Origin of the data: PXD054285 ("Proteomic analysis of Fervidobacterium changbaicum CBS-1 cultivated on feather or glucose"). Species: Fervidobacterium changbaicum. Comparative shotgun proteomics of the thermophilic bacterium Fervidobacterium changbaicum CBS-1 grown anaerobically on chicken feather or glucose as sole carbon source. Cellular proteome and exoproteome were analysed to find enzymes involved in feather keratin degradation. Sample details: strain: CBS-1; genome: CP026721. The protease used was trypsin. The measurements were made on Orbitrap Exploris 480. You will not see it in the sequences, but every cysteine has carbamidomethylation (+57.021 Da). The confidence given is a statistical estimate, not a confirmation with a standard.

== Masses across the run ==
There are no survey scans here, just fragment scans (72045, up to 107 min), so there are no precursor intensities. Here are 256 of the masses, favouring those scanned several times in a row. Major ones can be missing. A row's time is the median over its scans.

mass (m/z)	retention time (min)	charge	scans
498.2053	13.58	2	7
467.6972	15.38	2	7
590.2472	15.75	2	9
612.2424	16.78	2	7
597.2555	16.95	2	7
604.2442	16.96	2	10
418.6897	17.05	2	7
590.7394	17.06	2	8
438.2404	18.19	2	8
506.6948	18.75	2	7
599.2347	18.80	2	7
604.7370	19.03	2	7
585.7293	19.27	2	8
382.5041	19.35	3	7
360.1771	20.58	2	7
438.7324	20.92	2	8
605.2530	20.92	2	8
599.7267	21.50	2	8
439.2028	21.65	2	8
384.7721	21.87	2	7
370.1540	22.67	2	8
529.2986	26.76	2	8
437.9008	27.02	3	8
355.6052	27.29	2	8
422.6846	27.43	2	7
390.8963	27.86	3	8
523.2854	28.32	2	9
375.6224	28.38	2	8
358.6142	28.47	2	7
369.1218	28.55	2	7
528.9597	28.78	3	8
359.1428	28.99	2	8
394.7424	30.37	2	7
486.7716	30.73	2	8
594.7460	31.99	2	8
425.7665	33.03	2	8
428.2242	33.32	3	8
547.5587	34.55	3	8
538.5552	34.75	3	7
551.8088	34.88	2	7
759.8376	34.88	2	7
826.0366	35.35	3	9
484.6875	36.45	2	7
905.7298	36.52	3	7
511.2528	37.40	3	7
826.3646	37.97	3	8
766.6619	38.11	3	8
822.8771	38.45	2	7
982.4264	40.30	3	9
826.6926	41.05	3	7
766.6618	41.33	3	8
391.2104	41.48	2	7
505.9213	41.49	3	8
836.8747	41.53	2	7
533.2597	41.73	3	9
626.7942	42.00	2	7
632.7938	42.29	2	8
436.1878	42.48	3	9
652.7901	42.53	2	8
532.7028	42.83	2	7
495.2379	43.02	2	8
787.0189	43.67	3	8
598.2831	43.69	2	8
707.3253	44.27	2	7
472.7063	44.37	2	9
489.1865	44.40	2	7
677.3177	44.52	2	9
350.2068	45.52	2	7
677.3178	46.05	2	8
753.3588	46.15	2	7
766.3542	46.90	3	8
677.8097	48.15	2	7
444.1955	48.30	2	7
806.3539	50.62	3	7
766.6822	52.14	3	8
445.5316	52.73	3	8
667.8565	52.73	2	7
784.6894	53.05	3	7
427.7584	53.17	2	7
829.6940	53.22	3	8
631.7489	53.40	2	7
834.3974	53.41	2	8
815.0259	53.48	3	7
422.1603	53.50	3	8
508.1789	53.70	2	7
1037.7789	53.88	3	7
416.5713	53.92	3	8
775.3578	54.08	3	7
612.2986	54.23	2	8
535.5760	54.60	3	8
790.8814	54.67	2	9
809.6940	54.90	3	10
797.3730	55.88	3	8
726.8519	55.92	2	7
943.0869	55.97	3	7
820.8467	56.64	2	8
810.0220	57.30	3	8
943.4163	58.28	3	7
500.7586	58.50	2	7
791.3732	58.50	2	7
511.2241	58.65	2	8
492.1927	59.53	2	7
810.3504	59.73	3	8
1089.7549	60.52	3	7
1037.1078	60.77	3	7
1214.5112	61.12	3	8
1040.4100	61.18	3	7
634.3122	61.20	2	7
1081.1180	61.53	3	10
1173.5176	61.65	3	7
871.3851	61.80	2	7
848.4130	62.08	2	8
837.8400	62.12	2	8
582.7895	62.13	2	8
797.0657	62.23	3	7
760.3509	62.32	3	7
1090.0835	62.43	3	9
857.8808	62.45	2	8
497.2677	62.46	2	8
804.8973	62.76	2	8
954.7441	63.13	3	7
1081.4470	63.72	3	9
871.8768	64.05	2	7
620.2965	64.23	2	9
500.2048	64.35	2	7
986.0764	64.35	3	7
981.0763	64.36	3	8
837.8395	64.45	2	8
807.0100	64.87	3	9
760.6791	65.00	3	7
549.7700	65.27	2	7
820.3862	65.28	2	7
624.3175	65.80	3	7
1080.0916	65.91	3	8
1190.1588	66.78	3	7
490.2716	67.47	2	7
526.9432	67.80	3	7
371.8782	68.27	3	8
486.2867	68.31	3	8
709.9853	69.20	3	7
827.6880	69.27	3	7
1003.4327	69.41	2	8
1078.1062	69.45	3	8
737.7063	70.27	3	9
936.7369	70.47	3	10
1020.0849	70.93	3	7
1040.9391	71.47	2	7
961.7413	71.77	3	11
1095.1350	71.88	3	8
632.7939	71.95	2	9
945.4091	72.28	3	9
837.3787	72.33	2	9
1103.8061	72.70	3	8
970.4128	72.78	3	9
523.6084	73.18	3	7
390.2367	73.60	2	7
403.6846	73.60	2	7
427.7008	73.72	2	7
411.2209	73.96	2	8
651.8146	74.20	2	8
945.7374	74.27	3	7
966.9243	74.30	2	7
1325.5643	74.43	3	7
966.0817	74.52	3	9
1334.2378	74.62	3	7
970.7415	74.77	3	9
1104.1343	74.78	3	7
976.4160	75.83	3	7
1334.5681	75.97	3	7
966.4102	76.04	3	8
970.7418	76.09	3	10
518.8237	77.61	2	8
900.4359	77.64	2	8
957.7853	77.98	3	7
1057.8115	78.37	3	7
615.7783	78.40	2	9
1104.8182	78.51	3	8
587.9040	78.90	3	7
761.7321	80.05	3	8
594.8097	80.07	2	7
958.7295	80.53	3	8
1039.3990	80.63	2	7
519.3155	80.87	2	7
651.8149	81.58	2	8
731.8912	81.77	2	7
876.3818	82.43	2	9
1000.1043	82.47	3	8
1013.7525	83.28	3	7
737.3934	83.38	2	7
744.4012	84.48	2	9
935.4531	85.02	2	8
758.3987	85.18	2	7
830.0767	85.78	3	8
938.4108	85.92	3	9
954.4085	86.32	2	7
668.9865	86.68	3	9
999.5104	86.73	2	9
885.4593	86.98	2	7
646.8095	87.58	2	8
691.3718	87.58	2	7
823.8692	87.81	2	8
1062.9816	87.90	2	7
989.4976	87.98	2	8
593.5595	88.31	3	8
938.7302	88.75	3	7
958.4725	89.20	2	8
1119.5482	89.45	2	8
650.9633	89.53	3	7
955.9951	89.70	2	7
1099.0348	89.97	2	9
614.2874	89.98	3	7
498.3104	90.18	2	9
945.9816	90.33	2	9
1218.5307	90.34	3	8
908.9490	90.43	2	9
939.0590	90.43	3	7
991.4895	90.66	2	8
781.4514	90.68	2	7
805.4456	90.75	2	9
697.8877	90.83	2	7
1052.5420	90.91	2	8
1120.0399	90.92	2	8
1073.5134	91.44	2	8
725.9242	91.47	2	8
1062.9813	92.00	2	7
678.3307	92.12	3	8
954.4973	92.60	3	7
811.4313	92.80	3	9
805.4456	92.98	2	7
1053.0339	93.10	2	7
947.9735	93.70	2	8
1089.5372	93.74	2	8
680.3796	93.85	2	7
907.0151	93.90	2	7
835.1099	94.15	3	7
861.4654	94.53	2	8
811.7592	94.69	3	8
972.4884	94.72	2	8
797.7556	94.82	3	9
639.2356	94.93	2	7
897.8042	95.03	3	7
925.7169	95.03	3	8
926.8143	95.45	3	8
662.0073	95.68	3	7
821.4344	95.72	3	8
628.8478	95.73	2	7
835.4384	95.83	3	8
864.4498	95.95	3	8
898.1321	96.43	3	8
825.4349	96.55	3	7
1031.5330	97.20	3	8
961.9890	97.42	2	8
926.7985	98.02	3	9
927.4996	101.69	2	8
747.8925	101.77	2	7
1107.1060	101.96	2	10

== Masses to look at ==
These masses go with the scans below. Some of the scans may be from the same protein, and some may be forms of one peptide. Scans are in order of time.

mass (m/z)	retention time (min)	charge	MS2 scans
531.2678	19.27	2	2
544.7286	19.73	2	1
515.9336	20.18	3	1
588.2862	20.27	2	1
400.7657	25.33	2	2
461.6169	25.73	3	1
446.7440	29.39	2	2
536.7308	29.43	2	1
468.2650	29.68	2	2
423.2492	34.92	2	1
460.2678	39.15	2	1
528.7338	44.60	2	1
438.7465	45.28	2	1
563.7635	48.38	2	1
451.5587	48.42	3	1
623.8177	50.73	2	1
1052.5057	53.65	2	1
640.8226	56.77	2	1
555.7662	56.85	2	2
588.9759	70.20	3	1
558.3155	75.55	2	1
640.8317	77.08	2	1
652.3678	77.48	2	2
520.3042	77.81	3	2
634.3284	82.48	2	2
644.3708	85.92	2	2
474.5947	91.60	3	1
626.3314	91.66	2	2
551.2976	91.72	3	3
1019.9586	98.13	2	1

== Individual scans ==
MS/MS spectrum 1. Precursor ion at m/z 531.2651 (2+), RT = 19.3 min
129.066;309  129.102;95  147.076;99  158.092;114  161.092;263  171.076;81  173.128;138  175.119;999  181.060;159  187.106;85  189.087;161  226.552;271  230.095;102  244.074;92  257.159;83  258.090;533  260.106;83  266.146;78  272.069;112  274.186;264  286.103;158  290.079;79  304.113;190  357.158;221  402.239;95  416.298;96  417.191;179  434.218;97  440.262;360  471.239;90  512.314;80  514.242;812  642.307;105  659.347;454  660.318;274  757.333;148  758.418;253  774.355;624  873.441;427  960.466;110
Labelled peaks:
mz,ion
175.119,y1
659.347,y5
758.418,y6
873.441,y7
960.466,y8
189.087,b2
304.113,b3
158.092,y1-NH3
171.076,b2-H2O
286.103,b3-H2O
161.092,a2
Possible peptides:
  TSDVEQINR (prob. 0.99)
From: Chemotaxis protein CheA (CBS1_00375, A0ABX5QPM3)

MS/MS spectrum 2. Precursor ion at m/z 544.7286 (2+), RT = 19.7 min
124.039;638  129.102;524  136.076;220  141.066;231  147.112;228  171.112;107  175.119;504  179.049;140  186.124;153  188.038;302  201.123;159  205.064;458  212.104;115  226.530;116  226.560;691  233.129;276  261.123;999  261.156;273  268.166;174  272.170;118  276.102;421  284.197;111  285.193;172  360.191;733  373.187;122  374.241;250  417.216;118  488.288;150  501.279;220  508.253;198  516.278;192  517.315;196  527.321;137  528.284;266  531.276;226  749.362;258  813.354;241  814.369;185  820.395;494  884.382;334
Labelled peaks:
mz,ion
175.119,y1
508.253,y4
813.354,y7
884.382,y8
205.064,b2
276.102,b3
749.362,y7-CH4SO
820.395,y8-CH4SO
141.066,b2-CH4SO
212.104,b3-CH4SO
Possible peptides:
  GM(ox)AGTM(ox)GFER (prob. 0.90)
From: Chemotaxis protein CheA (CBS1_00375, A0ABX5QPM3)

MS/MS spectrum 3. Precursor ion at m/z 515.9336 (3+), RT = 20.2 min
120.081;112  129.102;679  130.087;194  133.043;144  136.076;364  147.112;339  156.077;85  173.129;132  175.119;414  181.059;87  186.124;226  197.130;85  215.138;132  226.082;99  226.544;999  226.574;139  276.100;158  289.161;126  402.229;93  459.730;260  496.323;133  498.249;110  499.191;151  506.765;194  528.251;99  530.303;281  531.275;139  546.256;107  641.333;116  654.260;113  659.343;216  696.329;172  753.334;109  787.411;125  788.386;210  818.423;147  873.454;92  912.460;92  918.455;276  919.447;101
Compared with scan 1, the neutral mass is about 484.26 Da heavier. The peaks in common include that scan's y1, y5 and y7. Shifted by that mass: scan 1's b3 to 788.386 (b7 here).
Labelled peaks:
mz,ion
175.119,y1
289.161,y2
530.303,y4
659.343,y5
873.454,y7
531.275,y9(2+)
788.386,b7
641.333,y5-H2O
215.138,a2
Possible peptides:
  LEKNTSDVEQINR (prob. 0.99)
From: Chemotaxis protein CheA (CBS1_00375, A0ABX5QPM3)

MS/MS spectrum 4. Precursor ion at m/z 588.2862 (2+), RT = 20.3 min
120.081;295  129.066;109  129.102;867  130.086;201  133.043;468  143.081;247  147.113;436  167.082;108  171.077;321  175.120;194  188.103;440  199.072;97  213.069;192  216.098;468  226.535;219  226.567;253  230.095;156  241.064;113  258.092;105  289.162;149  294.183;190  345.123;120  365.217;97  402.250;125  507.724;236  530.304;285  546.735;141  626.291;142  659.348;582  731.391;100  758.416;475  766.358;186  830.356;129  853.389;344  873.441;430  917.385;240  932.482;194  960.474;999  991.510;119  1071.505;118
Relative to scan 1, this peptide measures about 114.04 Da heavier. Recurring here: that scan's y1, y5, y6, y7 and y8.
Labelled peaks:
mz,ion
175.120,y1
289.162,y2
402.250,y3
530.304,y4
659.348,y5
758.416,y6
873.441,y7
960.474,y8
216.098,b2
199.072,b2-NH3
188.103,a2
Possible peptides:
  NTSDVEQINR (prob. 0.99)
From: Chemotaxis protein CheA (CBS1_00375, A0ABX5QPM3)
Further peaks fit a co-eluting peptide: CPSGM(ox)CTAFK/2 at m/z 587.74, with y1 147.113, b2 258.092, y2 294.183, b3 345.123, y3 365.217, y7 830.356, y8 917.385

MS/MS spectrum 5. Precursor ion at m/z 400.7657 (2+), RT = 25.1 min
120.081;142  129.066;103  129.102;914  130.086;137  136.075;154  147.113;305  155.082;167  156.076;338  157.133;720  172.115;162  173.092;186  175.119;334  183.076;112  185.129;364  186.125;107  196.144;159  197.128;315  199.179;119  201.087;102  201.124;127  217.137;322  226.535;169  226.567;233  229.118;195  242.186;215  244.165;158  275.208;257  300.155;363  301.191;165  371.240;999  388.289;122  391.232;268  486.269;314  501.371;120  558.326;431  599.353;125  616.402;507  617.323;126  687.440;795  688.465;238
Labelled peaks:
mz,ion
147.113,y1
275.208,y2
388.289,y3
501.371,y4
616.402,y5
687.440,y6
185.129,b2
300.155,b3
129.102,y1-H2O
130.086,y1-NH3
157.133,a2
Possible peptides:
  IADILKK (prob. 0.99)
From: Chemotaxis protein CheA (CBS1_00375, A0ABX5QPM3)

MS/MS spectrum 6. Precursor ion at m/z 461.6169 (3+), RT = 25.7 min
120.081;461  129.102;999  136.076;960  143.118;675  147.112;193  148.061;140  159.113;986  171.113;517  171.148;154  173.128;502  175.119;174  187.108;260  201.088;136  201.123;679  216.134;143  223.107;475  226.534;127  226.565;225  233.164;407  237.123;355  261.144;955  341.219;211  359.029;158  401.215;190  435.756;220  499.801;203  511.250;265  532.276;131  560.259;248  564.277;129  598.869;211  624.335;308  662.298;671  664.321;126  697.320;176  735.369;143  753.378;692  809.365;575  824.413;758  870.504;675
Labelled peaks:
mz,ion
175.119,y1
532.276,y4
870.504,y7
435.756,y7(2+)
499.801,y8(2+)
598.869,y10(2+)
187.108,b2
159.113,a2
Possible peptides:
  SVVVKPLKVEER (prob. 0.90)
From: Chemotaxis protein CheA (CBS1_00375, A0ABX5QPM3)
Further peaks fit a co-eluting peptide: VAELSNYK/2 at m/z 462.25, with y1 147.112, b2 171.113, y4 511.250, y5 624.335, y6 753.378, y7 824.413

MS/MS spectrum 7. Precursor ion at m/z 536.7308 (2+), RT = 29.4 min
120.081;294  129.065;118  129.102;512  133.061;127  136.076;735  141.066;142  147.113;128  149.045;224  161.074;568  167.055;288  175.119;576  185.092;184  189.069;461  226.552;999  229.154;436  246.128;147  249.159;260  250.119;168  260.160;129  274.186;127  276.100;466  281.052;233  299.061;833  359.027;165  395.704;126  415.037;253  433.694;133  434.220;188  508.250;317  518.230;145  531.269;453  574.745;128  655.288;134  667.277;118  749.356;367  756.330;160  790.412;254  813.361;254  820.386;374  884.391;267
Against scan 2, the neutral mass is about 16.00 Da lighter. Shared peaks include scan 2's y1, y4, y7 and y8. Shifted by that mass: scan 2's b2 to 189.069.
Labelled peaks:
mz,ion
175.119,y1
508.250,y4
655.288,y5
756.330,y6
813.361,y7
884.391,y8
189.069,b2
749.356,y7-CH4SO
433.694,y8-H2O(2+)
161.074,a2
120.081,immonium F
Possible peptides:
  GMAGTM(ox)GFER (prob. 0.99)
From: Chemotaxis protein CheA (CBS1_00375, A0ABX5QPM3)

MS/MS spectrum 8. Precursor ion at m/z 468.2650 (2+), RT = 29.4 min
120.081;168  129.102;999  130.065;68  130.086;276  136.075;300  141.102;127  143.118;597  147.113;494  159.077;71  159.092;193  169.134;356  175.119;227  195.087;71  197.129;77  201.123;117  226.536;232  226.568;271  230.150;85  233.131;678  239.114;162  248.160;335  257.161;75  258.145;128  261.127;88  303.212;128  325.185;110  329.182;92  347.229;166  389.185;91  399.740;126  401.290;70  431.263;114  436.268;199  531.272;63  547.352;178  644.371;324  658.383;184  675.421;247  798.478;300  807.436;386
Labelled peaks:
mz,ion
147.113,y1
248.160,y2
347.229,y3
261.127,b2
389.185,b3
129.102,y1-H2O
130.086,y1-NH3
230.150,y2-H2O
658.383,y6-NH3
197.129,b2-CH4SO
325.185,b3-CH4SO
233.131,a2
436.268,precursor-CH4SO(2+)
329.182,int LQS
Possible peptides:
  M(ox)LQSIVTK (prob. 0.99)
From: Chemotaxis protein CheA (CBS1_00375, A0ABX5QPM3)

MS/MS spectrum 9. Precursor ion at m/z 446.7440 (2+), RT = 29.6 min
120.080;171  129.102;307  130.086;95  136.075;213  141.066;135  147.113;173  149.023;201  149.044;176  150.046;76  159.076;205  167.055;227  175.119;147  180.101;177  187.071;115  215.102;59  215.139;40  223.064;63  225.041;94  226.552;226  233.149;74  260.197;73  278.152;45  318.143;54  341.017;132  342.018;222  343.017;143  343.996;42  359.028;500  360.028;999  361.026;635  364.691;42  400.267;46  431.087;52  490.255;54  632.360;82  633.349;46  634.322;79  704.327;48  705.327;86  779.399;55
Labelled peaks:
mz,ion
147.113,y1
260.197,y2
632.360,y6
779.399,y7
129.102,y1-H2O
130.086,y1-NH3
Possible peptides:
  IM(ox)GVSEIK (prob. 0.90)
From: Chemotaxis protein CheA (CBS1_00375, A0ABX5QPM3)

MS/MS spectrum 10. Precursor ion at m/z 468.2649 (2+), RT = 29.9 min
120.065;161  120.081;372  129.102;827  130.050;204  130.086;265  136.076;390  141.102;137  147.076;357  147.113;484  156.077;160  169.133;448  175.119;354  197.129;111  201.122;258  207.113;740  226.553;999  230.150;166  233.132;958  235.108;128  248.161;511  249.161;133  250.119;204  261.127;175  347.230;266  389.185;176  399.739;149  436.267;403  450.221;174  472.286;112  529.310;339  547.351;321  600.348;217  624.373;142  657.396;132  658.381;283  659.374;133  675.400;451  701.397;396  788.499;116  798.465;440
The same precursor as scan 8 and at about the same time. Recurring here: that scan's b2, b3, y1, y2 and y3.
Labelled peaks:
mz,ion
147.113,y1
248.161,y2
347.230,y3
547.351,y5
675.400,y6
788.499,y7
261.127,b2
389.185,b3
129.102,y1-H2O
130.086,y1-NH3
230.150,y2-H2O
657.396,y6-H2O
658.381,y6-NH3
197.129,b2-CH4SO
624.373,b6-CH4SO
233.132,a2
436.267,precursor-CH4SO(2+)
Possible peptides:
  M(ox)LQSIVTK (prob. 0.99)
From: Chemotaxis protein CheA (CBS1_00375, A0ABX5QPM3)

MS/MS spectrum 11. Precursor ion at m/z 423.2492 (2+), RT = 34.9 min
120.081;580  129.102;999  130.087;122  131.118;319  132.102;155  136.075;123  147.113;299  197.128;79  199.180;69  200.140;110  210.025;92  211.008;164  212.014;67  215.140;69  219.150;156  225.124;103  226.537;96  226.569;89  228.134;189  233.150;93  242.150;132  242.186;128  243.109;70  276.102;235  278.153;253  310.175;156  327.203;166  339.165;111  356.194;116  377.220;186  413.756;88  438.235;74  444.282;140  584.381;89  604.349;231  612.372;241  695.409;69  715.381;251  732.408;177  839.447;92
Labelled peaks:
mz,ion
147.113,y1
278.153,y2
377.220,y3
604.349,y5
732.408,y6
242.150,b2
356.194,b3
129.102,y1-H2O
130.087,y1-NH3
715.381,y6-NH3
225.124,b2-NH3
339.165,b3-NH3
327.203,int NIV
Possible peptides:
  LQNIVMK (prob. 0.99)
From: Chemotaxis protein CheA (CBS1_00375, A0ABX5QPM3)

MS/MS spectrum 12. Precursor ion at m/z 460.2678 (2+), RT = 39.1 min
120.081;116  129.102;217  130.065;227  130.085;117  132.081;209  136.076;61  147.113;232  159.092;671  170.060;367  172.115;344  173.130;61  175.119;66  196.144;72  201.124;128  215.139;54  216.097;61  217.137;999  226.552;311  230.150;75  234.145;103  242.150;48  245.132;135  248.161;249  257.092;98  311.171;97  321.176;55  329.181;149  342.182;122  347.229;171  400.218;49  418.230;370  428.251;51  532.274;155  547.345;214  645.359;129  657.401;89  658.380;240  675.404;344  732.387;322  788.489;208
Compared with scan 10, this peptide measures about 15.99 Da lighter. Recurring here: that scan's y1, y2, y3, y5, y6 and y7. Moved by the same mass: that scan's b2 to 245.132.
Labelled peaks:
mz,ion
147.113,y1
248.161,y2
347.229,y3
547.345,y5
675.404,y6
788.489,y7
245.132,b2
129.102,y1-H2O
130.085,y1-NH3
230.150,y2-H2O
658.380,y6-NH3
217.137,a2
311.171,int LQS-H2O
329.181,int LQS
428.251,int QSIV
Possible peptides:
  MLQSIVTK (prob. 0.99)
From: Chemotaxis protein CheA (CBS1_00375, A0ABX5QPM3)

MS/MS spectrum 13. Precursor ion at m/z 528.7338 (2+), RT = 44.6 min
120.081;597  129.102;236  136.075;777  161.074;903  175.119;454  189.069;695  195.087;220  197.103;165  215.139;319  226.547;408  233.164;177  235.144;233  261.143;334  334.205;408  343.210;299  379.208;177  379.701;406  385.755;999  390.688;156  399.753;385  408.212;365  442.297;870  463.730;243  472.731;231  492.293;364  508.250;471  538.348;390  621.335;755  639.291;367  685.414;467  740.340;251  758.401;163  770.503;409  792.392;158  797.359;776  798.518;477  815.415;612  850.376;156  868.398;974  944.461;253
Against scan 7, this peptide measures about 15.99 Da lighter. The peaks in common include that scan's b2, y1 and y4. Moved by the same mass: that scan's y5 to 639.291, y6 to 740.340, y7 to 797.359, y8 to 868.398.
Labelled peaks:
mz,ion
175.119,y1
508.250,y4
639.291,y5
740.340,y6
797.359,y7
868.398,y8
189.069,b2
161.074,a2
120.081,immonium F
Possible peptides:
  GMAGTMGFER (prob. 0.99)
From: Chemotaxis protein CheA (CBS1_00375, A0ABX5QPM3)

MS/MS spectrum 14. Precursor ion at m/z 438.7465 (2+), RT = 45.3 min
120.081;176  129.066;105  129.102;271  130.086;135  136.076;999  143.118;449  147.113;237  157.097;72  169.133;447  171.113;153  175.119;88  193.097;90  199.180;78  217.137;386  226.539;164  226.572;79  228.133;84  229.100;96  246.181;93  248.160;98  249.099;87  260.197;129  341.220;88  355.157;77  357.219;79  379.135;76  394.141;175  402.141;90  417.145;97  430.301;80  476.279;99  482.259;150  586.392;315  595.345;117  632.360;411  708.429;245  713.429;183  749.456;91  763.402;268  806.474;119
Relative to scan 9, the neutral mass is about 16.00 Da lighter. Shared peaks include that scan's y1, y2 and y6. Moved by the same mass: that scan's y7 to 763.402.
Labelled peaks:
mz,ion
147.113,y1
260.197,y2
632.360,y6
763.402,y7
129.102,y1-H2O
130.086,y1-NH3
217.137,a2
Possible peptides:
  IMGVSEIK (prob. 0.99)
From: Chemotaxis protein CheA (CBS1_00375, A0ABX5QPM3)
Further peaks fit a co-eluting peptide: AGYGVALVK/2 at m/z 439.26, with b2 129.066, y2 246.181, y4 430.301, y6 586.392, y7 749.456, y8 806.474

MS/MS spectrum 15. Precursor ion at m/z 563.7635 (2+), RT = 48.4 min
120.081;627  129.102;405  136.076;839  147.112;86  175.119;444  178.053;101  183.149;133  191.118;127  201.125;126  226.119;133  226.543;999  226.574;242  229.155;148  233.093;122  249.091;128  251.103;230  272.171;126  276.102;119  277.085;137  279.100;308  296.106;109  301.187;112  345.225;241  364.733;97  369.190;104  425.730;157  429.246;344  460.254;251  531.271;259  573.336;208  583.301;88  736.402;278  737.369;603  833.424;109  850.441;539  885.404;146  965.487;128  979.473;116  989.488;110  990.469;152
Labelled peaks:
mz,ion
175.119,y1
345.225,y3
460.254,y4
573.336,y5
736.402,y6
850.441,y7
425.730,y7(2+)
979.473,y8
277.085,b2
833.424,y7-NH3
249.091,a2
136.076,immonium Y
Possible peptides:
  M(ox)ENYLDAVR (prob. 0.99)
From: Chemotaxis protein CheA (CBS1_00375, A0ABX5QPM3)

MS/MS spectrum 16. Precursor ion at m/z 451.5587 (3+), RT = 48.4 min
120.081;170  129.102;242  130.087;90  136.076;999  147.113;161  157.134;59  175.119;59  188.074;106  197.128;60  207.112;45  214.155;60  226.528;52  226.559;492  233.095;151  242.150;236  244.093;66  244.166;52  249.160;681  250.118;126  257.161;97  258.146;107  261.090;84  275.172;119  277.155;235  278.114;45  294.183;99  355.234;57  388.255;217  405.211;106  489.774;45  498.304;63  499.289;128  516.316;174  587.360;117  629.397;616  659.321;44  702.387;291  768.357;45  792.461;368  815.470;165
Labelled peaks:
mz,ion
147.113,y1
516.316,y5
587.360,y6
294.183,y6(2+)
702.387,y7
815.470,y8
489.774,y9(2+)
261.090,b2
129.102,y1-H2O
130.087,y1-NH3
233.095,a2
136.076,immonium Y
Possible peptides:
  MENYLDAVRGGK (prob. 0.99)
From: Chemotaxis protein CheA (CBS1_00375, A0ABX5QPM3)

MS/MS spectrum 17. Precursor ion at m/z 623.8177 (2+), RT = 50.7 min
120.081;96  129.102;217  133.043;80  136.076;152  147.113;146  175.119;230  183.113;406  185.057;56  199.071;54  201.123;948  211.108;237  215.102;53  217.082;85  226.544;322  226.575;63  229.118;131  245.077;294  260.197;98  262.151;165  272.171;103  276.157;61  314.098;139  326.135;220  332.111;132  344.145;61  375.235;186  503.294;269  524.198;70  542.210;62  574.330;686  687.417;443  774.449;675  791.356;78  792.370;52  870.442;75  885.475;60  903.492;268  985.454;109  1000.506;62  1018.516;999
Labelled peaks:
mz,ion
175.119,y1
262.151,y2
375.235,y3
503.294,y4
574.330,y5
687.417,y6
774.449,y7
903.492,y8
1018.516,y9
229.118,b2
344.145,b3
885.475,y8-H2O
1000.506,y9-H2O
211.108,b2-H2O
326.135,b3-H2O
542.210,b5-H2O
201.123,a2
199.071,int ES-H2O
215.102,int VD
217.082,int ES
245.077,int DE
314.098,int DES-H2O
332.111,int DES
Possible peptides:
  EVDESLAQLSR (prob. 0.99)
From: Chemotaxis protein CheA (CBS1_00375, A0ABX5QPM3)

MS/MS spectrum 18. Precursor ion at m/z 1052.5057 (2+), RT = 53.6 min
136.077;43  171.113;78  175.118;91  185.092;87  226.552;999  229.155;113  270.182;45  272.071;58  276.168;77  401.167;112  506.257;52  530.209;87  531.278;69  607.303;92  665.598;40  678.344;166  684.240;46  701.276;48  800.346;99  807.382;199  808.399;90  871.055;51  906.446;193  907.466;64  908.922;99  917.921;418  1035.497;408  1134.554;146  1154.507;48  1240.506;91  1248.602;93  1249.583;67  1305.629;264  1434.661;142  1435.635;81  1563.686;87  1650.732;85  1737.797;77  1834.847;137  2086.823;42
Labelled peaks:
mz,ion
175.118,y1
276.168,y2
506.257,y4
607.303,y5
678.344,y6
807.382,y7
906.446,y8
1035.497,y9
1134.554,y10
1248.602,y11
1305.629,y12
1434.661,y13
1563.686,y14
1650.732,y15
1737.797,y16
1834.847,y17
917.921,y17(2+)
171.113,b2
270.182,b3
908.922,y17-H2O(2+)
185.092,int PS
401.167,int PSSE
530.209,int PSSEE
Possible peptides:
  IGVPSSEEGNVEVEATTETR (prob. 0.99)
From: Chemotaxis protein CheA (CBS1_00375, A0ABX5QPM3)

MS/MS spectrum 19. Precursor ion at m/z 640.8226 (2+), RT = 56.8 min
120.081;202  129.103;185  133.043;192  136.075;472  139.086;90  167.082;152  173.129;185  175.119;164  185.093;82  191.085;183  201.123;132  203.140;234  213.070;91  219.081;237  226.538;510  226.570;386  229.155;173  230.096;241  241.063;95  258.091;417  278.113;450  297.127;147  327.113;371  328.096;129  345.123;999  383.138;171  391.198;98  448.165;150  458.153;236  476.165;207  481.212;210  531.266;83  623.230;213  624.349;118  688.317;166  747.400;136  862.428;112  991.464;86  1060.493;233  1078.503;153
Labelled peaks:
mz,ion
203.140,y2
278.113,b2
391.198,b3
747.400,b6
862.428,b7
991.464,b8
1078.503,b9
1060.493,b9-H2O
136.075,immonium Y
Possible peptides:
  YNIKEVDESLA (prob. 0.99)
From: Chemotaxis protein CheA (CBS1_00375, A0ABX5QPM3)

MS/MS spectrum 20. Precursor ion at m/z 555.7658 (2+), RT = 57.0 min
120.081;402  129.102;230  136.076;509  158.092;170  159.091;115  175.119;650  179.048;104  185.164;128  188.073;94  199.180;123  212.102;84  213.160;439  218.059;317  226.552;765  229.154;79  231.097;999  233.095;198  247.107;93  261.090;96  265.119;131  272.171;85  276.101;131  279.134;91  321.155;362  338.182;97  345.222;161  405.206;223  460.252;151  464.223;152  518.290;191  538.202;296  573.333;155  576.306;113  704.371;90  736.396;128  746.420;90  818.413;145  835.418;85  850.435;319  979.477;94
Against scan 15, this peptide measures about 16.00 Da lighter. The peaks in common include scan 15's y1, y3, y4, y5, y6, y7 and y8. Shifted by that mass: that scan's b2 to 261.090.
Labelled peaks:
mz,ion
175.119,y1
345.222,y3
460.252,y4
573.333,y5
736.396,y6
850.435,y7
979.477,y8
261.090,b2
538.202,b4
158.092,y1-NH3
233.095,a2
136.076,immonium Y
Possible peptides:
  MENYLDAVR (prob. 0.99)
From: Chemotaxis protein CheA (CBS1_00375, A0ABX5QPM3)

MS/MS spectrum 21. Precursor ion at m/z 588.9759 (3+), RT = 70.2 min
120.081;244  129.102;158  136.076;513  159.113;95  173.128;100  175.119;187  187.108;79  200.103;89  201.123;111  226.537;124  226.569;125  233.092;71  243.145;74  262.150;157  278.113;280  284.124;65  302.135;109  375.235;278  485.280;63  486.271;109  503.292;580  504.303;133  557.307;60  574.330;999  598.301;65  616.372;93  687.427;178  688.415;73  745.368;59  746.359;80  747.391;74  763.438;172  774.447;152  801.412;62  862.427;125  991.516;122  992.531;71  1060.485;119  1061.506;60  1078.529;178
Relative to scan 17, this peptide measures about 518.29 Da heavier. The peaks in common include that scan's y1, y2, y3, y4, y5 and y7. Shifted by that mass: scan 17's b3 to 862.427 (b7 here).
Labelled peaks:
mz,ion
175.119,y1
262.150,y2
375.235,y3
503.292,y4
574.330,y5
774.447,y7
278.113,b2
862.427,b7
485.280,y4-H2O
486.271,y4-NH3
243.145,y4-H2O(2+)
557.307,y5-NH3
1060.485,b9-H2O
173.128,int SL-CO
200.103,int AQ
201.123,int SL
136.076,immonium Y
Possible peptides:
  YNIKEVDESLAQLSR (prob. 0.99)
From: Chemotaxis protein CheA (CBS1_00375, A0ABX5QPM3)

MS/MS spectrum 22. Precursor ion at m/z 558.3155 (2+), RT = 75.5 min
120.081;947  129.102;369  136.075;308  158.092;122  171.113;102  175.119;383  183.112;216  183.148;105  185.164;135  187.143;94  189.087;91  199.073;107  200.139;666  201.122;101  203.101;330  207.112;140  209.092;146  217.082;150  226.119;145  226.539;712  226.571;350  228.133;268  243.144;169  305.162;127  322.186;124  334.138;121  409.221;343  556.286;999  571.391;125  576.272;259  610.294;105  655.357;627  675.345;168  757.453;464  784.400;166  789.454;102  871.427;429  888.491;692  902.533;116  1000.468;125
Labelled peaks:
mz,ion
175.119,y1
571.391,y5
757.453,y7
888.491,y8
228.133,b2
158.092,y1-NH3
200.139,a2
Possible peptides:
  NLMGELVIAR (prob. 0.80)
From: Chemotaxis protein CheA (CBS1_00375, A0ABX5QPM3), if the peptide is right

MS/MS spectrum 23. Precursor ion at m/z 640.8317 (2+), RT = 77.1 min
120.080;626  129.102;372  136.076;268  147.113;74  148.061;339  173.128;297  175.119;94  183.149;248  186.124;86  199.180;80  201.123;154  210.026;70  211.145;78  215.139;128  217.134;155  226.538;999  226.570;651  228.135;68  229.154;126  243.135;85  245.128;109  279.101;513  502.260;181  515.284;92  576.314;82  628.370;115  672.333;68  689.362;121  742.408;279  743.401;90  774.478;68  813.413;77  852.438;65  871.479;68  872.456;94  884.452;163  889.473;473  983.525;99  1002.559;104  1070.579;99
Labelled peaks:
mz,ion
148.061,y1
279.101,y2
201.123,b2
515.284,b5
628.370,b6
742.408,b7
889.473,b8
1002.559,b9
872.456,b8-NH3
173.128,a2
120.080,immonium F
Possible peptides:
  SLGKEINFIME (prob. 0.99)
From: Chemotaxis protein CheA (CBS1_00375, A0ABX5QPM3)

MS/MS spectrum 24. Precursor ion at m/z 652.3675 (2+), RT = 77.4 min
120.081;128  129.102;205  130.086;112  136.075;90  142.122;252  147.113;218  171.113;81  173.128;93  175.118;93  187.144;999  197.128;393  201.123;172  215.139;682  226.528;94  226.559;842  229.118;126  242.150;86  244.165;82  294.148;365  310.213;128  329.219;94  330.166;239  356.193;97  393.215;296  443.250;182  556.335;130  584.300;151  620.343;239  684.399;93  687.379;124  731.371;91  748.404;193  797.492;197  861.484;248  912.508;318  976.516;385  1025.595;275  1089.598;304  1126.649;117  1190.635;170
Labelled peaks:
mz,ion
147.113,y1
294.148,y2
393.215,y3
620.343,y5
748.404,y6
861.484,y7
976.516,y8
1089.598,y9
1190.635,y10
215.139,b2
443.250,b4
556.335,b5
684.399,b6
129.102,y1-H2O
130.086,y1-NH3
329.219,y3-CH4SO
731.371,y6-NH3
797.492,y7-CH4SO
912.508,y8-CH4SO
1025.595,y9-CH4SO
1126.649,y10-CH4SO
197.128,b2-H2O
310.213,b3-H2O
187.144,a2
201.123,int LD-CO
229.118,int LD
242.150,int LQ
330.166,int TLD
356.193,int LQN
Possible peptides:
  ITLDLQNIVM(ox)K (prob. 0.99)
From: Chemotaxis protein CheA (CBS1_00375, A0ABX5QPM3)

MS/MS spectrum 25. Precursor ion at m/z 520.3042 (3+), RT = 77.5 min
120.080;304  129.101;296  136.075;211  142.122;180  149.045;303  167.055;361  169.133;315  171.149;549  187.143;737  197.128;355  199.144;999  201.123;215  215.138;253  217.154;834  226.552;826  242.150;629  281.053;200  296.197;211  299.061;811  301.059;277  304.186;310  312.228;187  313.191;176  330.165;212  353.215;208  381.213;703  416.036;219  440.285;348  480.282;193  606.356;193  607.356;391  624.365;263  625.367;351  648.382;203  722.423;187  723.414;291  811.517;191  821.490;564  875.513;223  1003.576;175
Relative to scan 24, this peptide measures about 255.17 Da heavier. The peaks in common include scan 24's b2. Shifted by that mass: that scan's y3 to 648.382 (y5 here), y5 to 875.513 (y7 here), y6 to 1003.576 (y8 here).
Labelled peaks:
mz,ion
648.382,y5
875.513,y7
1003.576,y8
723.414,y12(2+)
215.138,b2
811.517,y7-CH4SO
197.128,b2-H2O
187.143,a2
Possible peptides:
  ITLDLQNIVM(ox)KVR (prob. 0.90)
From: Chemotaxis protein CheA (CBS1_00375, A0ABX5QPM3)

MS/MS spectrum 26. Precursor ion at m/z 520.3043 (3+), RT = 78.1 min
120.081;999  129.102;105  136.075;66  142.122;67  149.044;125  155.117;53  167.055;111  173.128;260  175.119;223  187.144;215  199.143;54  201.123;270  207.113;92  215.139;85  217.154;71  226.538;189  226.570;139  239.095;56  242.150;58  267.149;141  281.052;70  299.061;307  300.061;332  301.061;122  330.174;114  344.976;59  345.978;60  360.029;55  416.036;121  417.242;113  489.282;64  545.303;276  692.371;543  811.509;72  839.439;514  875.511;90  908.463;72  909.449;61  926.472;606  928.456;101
Labelled peaks:
mz,ion
175.119,y1
875.511,y7
215.139,b2
811.509,y7-CH4SO
187.144,a2
Possible peptides:
  ITLDLQNIVM(ox)KVR (prob. 0.90)
From: Chemotaxis protein CheA (CBS1_00375, A0ABX5QPM3)
Further peaks fit a co-eluting peptide: LSFFQLER/2 at m/z 520.28, with b2 201.123, y4 545.303, y5 692.371, y6 839.439, y7 926.472

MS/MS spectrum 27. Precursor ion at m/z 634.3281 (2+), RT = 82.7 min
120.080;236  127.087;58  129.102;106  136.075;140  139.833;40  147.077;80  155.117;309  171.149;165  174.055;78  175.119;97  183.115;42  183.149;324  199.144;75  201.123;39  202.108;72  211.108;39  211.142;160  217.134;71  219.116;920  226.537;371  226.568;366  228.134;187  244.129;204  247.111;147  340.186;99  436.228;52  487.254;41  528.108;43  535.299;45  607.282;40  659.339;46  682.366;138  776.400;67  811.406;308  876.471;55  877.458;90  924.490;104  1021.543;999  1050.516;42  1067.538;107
Labelled peaks:
mz,ion
175.119,y1
436.228,y3
535.299,y4
682.366,y5
811.406,y6
924.490,y7
1021.543,y8
247.111,b2
219.116,a2
183.149,int PI-CO
211.142,int PI
340.186,int PIE
487.254,int PIEF
120.080,immonium F
Possible peptides:
  M(ox)VPIEFVFNR (prob. 0.99)
From: Chemotaxis protein CheA (CBS1_00375, A0ABX5QPM3)

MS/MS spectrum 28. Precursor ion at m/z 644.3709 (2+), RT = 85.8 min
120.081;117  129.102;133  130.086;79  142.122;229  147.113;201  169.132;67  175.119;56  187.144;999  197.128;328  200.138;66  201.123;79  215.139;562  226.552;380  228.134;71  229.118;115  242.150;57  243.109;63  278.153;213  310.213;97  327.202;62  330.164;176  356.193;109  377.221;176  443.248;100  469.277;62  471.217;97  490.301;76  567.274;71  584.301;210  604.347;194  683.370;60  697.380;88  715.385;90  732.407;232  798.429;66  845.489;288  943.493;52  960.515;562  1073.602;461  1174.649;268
Against scan 24, this peptide measures about 15.99 Da lighter. Shared peaks include scan 24's b2, b4 and y1. Moved by the same mass: that scan's y2 to 278.153, y3 to 377.221, y5 to 604.347, y6 to 732.407, y7 to 845.489.
Labelled peaks:
mz,ion
147.113,y1
278.153,y2
377.221,y3
490.301,y4
604.347,y5
732.407,y6
845.489,y7
960.515,y8
1073.602,y9
1174.649,y10
215.139,b2
443.248,b4
798.429,b7
129.102,y1-H2O
130.086,y1-NH3
715.385,y6-NH3
943.493,y8-NH3
197.128,b2-H2O
310.213,b3-H2O
187.144,a2
200.138,int NI-CO
201.123,int LD-CO
228.134,int NI
229.118,int LD
242.150,int LQ
243.109,int QN
327.202,int NIV
330.164,int TLD
356.193,int LQN
469.277,int LQNI
471.217,int DLQN
Possible peptides:
  ITLDLQNIVMK (prob. 0.99)
From: Chemotaxis protein CheA (CBS1_00375, A0ABX5QPM3)

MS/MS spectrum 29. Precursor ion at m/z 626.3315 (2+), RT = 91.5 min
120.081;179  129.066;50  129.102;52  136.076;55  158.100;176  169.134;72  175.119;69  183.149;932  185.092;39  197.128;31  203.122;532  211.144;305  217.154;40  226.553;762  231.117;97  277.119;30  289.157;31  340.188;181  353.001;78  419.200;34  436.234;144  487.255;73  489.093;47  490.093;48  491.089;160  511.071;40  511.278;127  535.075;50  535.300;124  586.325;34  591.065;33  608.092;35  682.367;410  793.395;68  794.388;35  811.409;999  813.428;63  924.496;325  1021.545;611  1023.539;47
Compared with scan 27, this peptide measures about 15.99 Da lighter. Shared peaks include scan 27's y1, y3, y4, y5, y6, y7 and y8. Moved by the same mass: that scan's b2 to 231.117.
Labelled peaks:
mz,ion
175.119,y1
289.157,y2
436.234,y3
535.300,y4
682.367,y5
811.409,y6
924.496,y7
1021.545,y8
511.278,y8(2+)
231.117,b2
419.200,y3-NH3
793.395,y6-H2O
794.388,y6-NH3
203.122,a2
169.134,int VP-CO
183.149,int PI-CO
197.128,int VP
211.144,int PI
277.119,int EF
340.188,int PIE
487.255,int PIEF
586.325,int PIEFV
120.081,immonium F
Possible peptides:
  MVPIEFVFNR (prob. 0.99)
From: Chemotaxis protein CheA (CBS1_00375, A0ABX5QPM3)

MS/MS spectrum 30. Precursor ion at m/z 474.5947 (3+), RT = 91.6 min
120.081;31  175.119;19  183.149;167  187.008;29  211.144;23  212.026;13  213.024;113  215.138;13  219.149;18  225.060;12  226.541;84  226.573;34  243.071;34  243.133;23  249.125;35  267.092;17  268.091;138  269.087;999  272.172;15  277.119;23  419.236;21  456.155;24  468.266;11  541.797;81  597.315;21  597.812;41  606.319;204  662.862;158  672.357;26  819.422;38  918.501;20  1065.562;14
Labelled peaks:
mz,ion
175.119,y1
272.172,y2
419.236,y3
468.266,y7(2+)
541.797,y8(2+)
606.319,y9(2+)
662.862,y10(2+)
211.144,b2
672.357,y5-NH3
819.422,y6-NH3
918.501,y7-NH3
1065.562,y8-NH3
597.315,y9-H2O(2+)
597.812,y9-NH3(2+)
183.149,a2
120.081,immonium F
Possible peptides:
  PIEFVFNRFPR (prob. 0.99)
From: Chemotaxis protein CheA (CBS1_00375, A0ABX5QPM3)

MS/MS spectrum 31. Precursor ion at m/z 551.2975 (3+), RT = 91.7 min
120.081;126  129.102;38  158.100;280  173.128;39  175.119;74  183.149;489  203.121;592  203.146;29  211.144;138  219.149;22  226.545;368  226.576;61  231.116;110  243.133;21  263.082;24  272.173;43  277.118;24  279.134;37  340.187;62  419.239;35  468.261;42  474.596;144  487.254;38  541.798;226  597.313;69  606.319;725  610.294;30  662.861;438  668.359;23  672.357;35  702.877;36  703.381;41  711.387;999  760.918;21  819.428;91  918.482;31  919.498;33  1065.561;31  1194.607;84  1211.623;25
Against scan 30, the neutral mass is about 230.11 Da heavier. Recurring here: scan 30's y1, y2, y3, y7(2+), y8(2+), y9(2+) and y10(2+).
Labelled peaks:
mz,ion
175.119,y1
272.173,y2
419.239,y3
468.261,y7(2+)
541.798,y8(2+)
1211.623,y9
606.319,y9(2+)
662.861,y10(2+)
711.387,y11(2+)
474.596,y11(3+)
760.918,y12(2+)
231.116,b2
672.357,y5-NH3
819.428,y6-NH3
1065.561,y8-NH3
1194.607,y9-NH3
597.313,y9-H2O(2+)
702.877,y11-NH3(2+)
203.121,a2
183.149,int PI-CO
211.144,int PI
243.133,int IE
277.118,int EF
340.187,int PIE
487.254,int PIEF
120.081,immonium F
703.381,y11-NH3(2+) isotope
Possible peptides:
  MVPIEFVFNRFPR (prob. 0.99)
From: Chemotaxis protein CheA (CBS1_00375, A0ABX5QPM3)

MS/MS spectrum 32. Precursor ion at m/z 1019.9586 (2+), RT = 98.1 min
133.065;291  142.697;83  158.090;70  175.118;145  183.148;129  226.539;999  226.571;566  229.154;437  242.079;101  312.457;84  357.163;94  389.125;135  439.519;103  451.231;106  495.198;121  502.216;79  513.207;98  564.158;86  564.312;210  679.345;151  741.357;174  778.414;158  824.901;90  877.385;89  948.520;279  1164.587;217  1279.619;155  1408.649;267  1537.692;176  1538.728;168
Labelled peaks:
mz,ion
175.118,y1
451.231,y3
564.312,y4
679.345,y5
778.414,y6
948.520,y8
1164.587,y10
1279.619,y11
1408.649,y12
1537.692,y13
389.125,b4
502.216,b5
158.090,y1-NH3
242.079,b3-H2O
Possible peptides:
  GSDELEEDSEGLVDIFER (prob. 0.99)
From: Chemotaxis protein CheA (CBS1_00375, A0ABX5QPM3)

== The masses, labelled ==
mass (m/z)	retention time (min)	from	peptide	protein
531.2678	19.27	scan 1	TSDVEQINR	Chemotaxis protein CheA (A0ABX5QPM3)
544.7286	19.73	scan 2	GM(ox)AGTM(ox)GFER	Chemotaxis protein CheA (A0ABX5QPM3)
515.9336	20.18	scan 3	LEKNTSDVEQINR	Chemotaxis protein CheA (A0ABX5QPM3)
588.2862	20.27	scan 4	NTSDVEQINR	Chemotaxis protein CheA (A0ABX5QPM3)
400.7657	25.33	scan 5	IADILKK	Chemotaxis protein CheA (A0ABX5QPM3)
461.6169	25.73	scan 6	SVVVKPLKVEER	Chemotaxis protein CheA (A0ABX5QPM3)
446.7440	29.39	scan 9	IM(ox)GVSEIK	Chemotaxis protein CheA (A0ABX5QPM3)
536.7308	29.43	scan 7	GMAGTM(ox)GFER	Chemotaxis protein CheA (A0ABX5QPM3)
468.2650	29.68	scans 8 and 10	M(ox)LQSIVTK	Chemotaxis protein CheA (A0ABX5QPM3)
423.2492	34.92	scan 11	LQNIVMK	Chemotaxis protein CheA (A0ABX5QPM3)
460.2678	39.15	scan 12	MLQSIVTK	Chemotaxis protein CheA (A0ABX5QPM3)
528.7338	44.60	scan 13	GMAGTMGFER	Chemotaxis protein CheA (A0ABX5QPM3)
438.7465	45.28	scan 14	IMGVSEIK	Chemotaxis protein CheA (A0ABX5QPM3)
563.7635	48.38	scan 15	M(ox)ENYLDAVR	Chemotaxis protein CheA (A0ABX5QPM3)
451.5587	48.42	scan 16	MENYLDAVRGGK	Chemotaxis protein CheA (A0ABX5QPM3)
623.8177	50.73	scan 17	EVDESLAQLSR	Chemotaxis protein CheA (A0ABX5QPM3)
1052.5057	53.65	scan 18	IGVPSSEEGNVEVEATTETR	Chemotaxis protein CheA (A0ABX5QPM3)
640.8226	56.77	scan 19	YNIKEVDESLA	Chemotaxis protein CheA (A0ABX5QPM3)
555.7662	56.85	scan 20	MENYLDAVR	Chemotaxis protein CheA (A0ABX5QPM3)
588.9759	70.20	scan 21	YNIKEVDESLAQLSR	Chemotaxis protein CheA (A0ABX5QPM3)
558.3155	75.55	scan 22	NLMGELVIAR (uncertain)	Chemotaxis protein CheA (A0ABX5QPM3), if the peptide is right
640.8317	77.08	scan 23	SLGKEINFIME	Chemotaxis protein CheA (A0ABX5QPM3)
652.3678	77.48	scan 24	ITLDLQNIVM(ox)K	Chemotaxis protein CheA (A0ABX5QPM3)
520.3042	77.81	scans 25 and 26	ITLDLQNIVM(ox)KVR	Chemotaxis protein CheA (A0ABX5QPM3)
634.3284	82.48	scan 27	M(ox)VPIEFVFNR	Chemotaxis protein CheA (A0ABX5QPM3)
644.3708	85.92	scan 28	ITLDLQNIVMK	Chemotaxis protein CheA (A0ABX5QPM3)
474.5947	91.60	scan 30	PIEFVFNRFPR	Chemotaxis protein CheA (A0ABX5QPM3)
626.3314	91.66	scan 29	MVPIEFVFNR	Chemotaxis protein CheA (A0ABX5QPM3)
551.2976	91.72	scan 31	MVPIEFVFNRFPR	Chemotaxis protein CheA (A0ABX5QPM3)
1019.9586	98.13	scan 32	GSDELEEDSEGLVDIFER	Chemotaxis protein CheA (A0ABX5QPM3)

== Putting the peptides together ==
- Scans 1, 2, 3, 4, 5, 6, 7, 8, 9, 10, 11, 12, 13, 14, 15, 16, 17, 18, 19, 20, 21, 23, 24, 25, 26, 27, 28, 29, 30, 31 and 32: 22 peptides of Chemotaxis protein CheA (CBS1_00375, A0ABX5QPM3). These scans cover residues 29-41, 51-60, 68-79, 100-125, 139-158, 253-272, 326-373 and 381-391 of its 680 residues. Scan 22 may belong here too.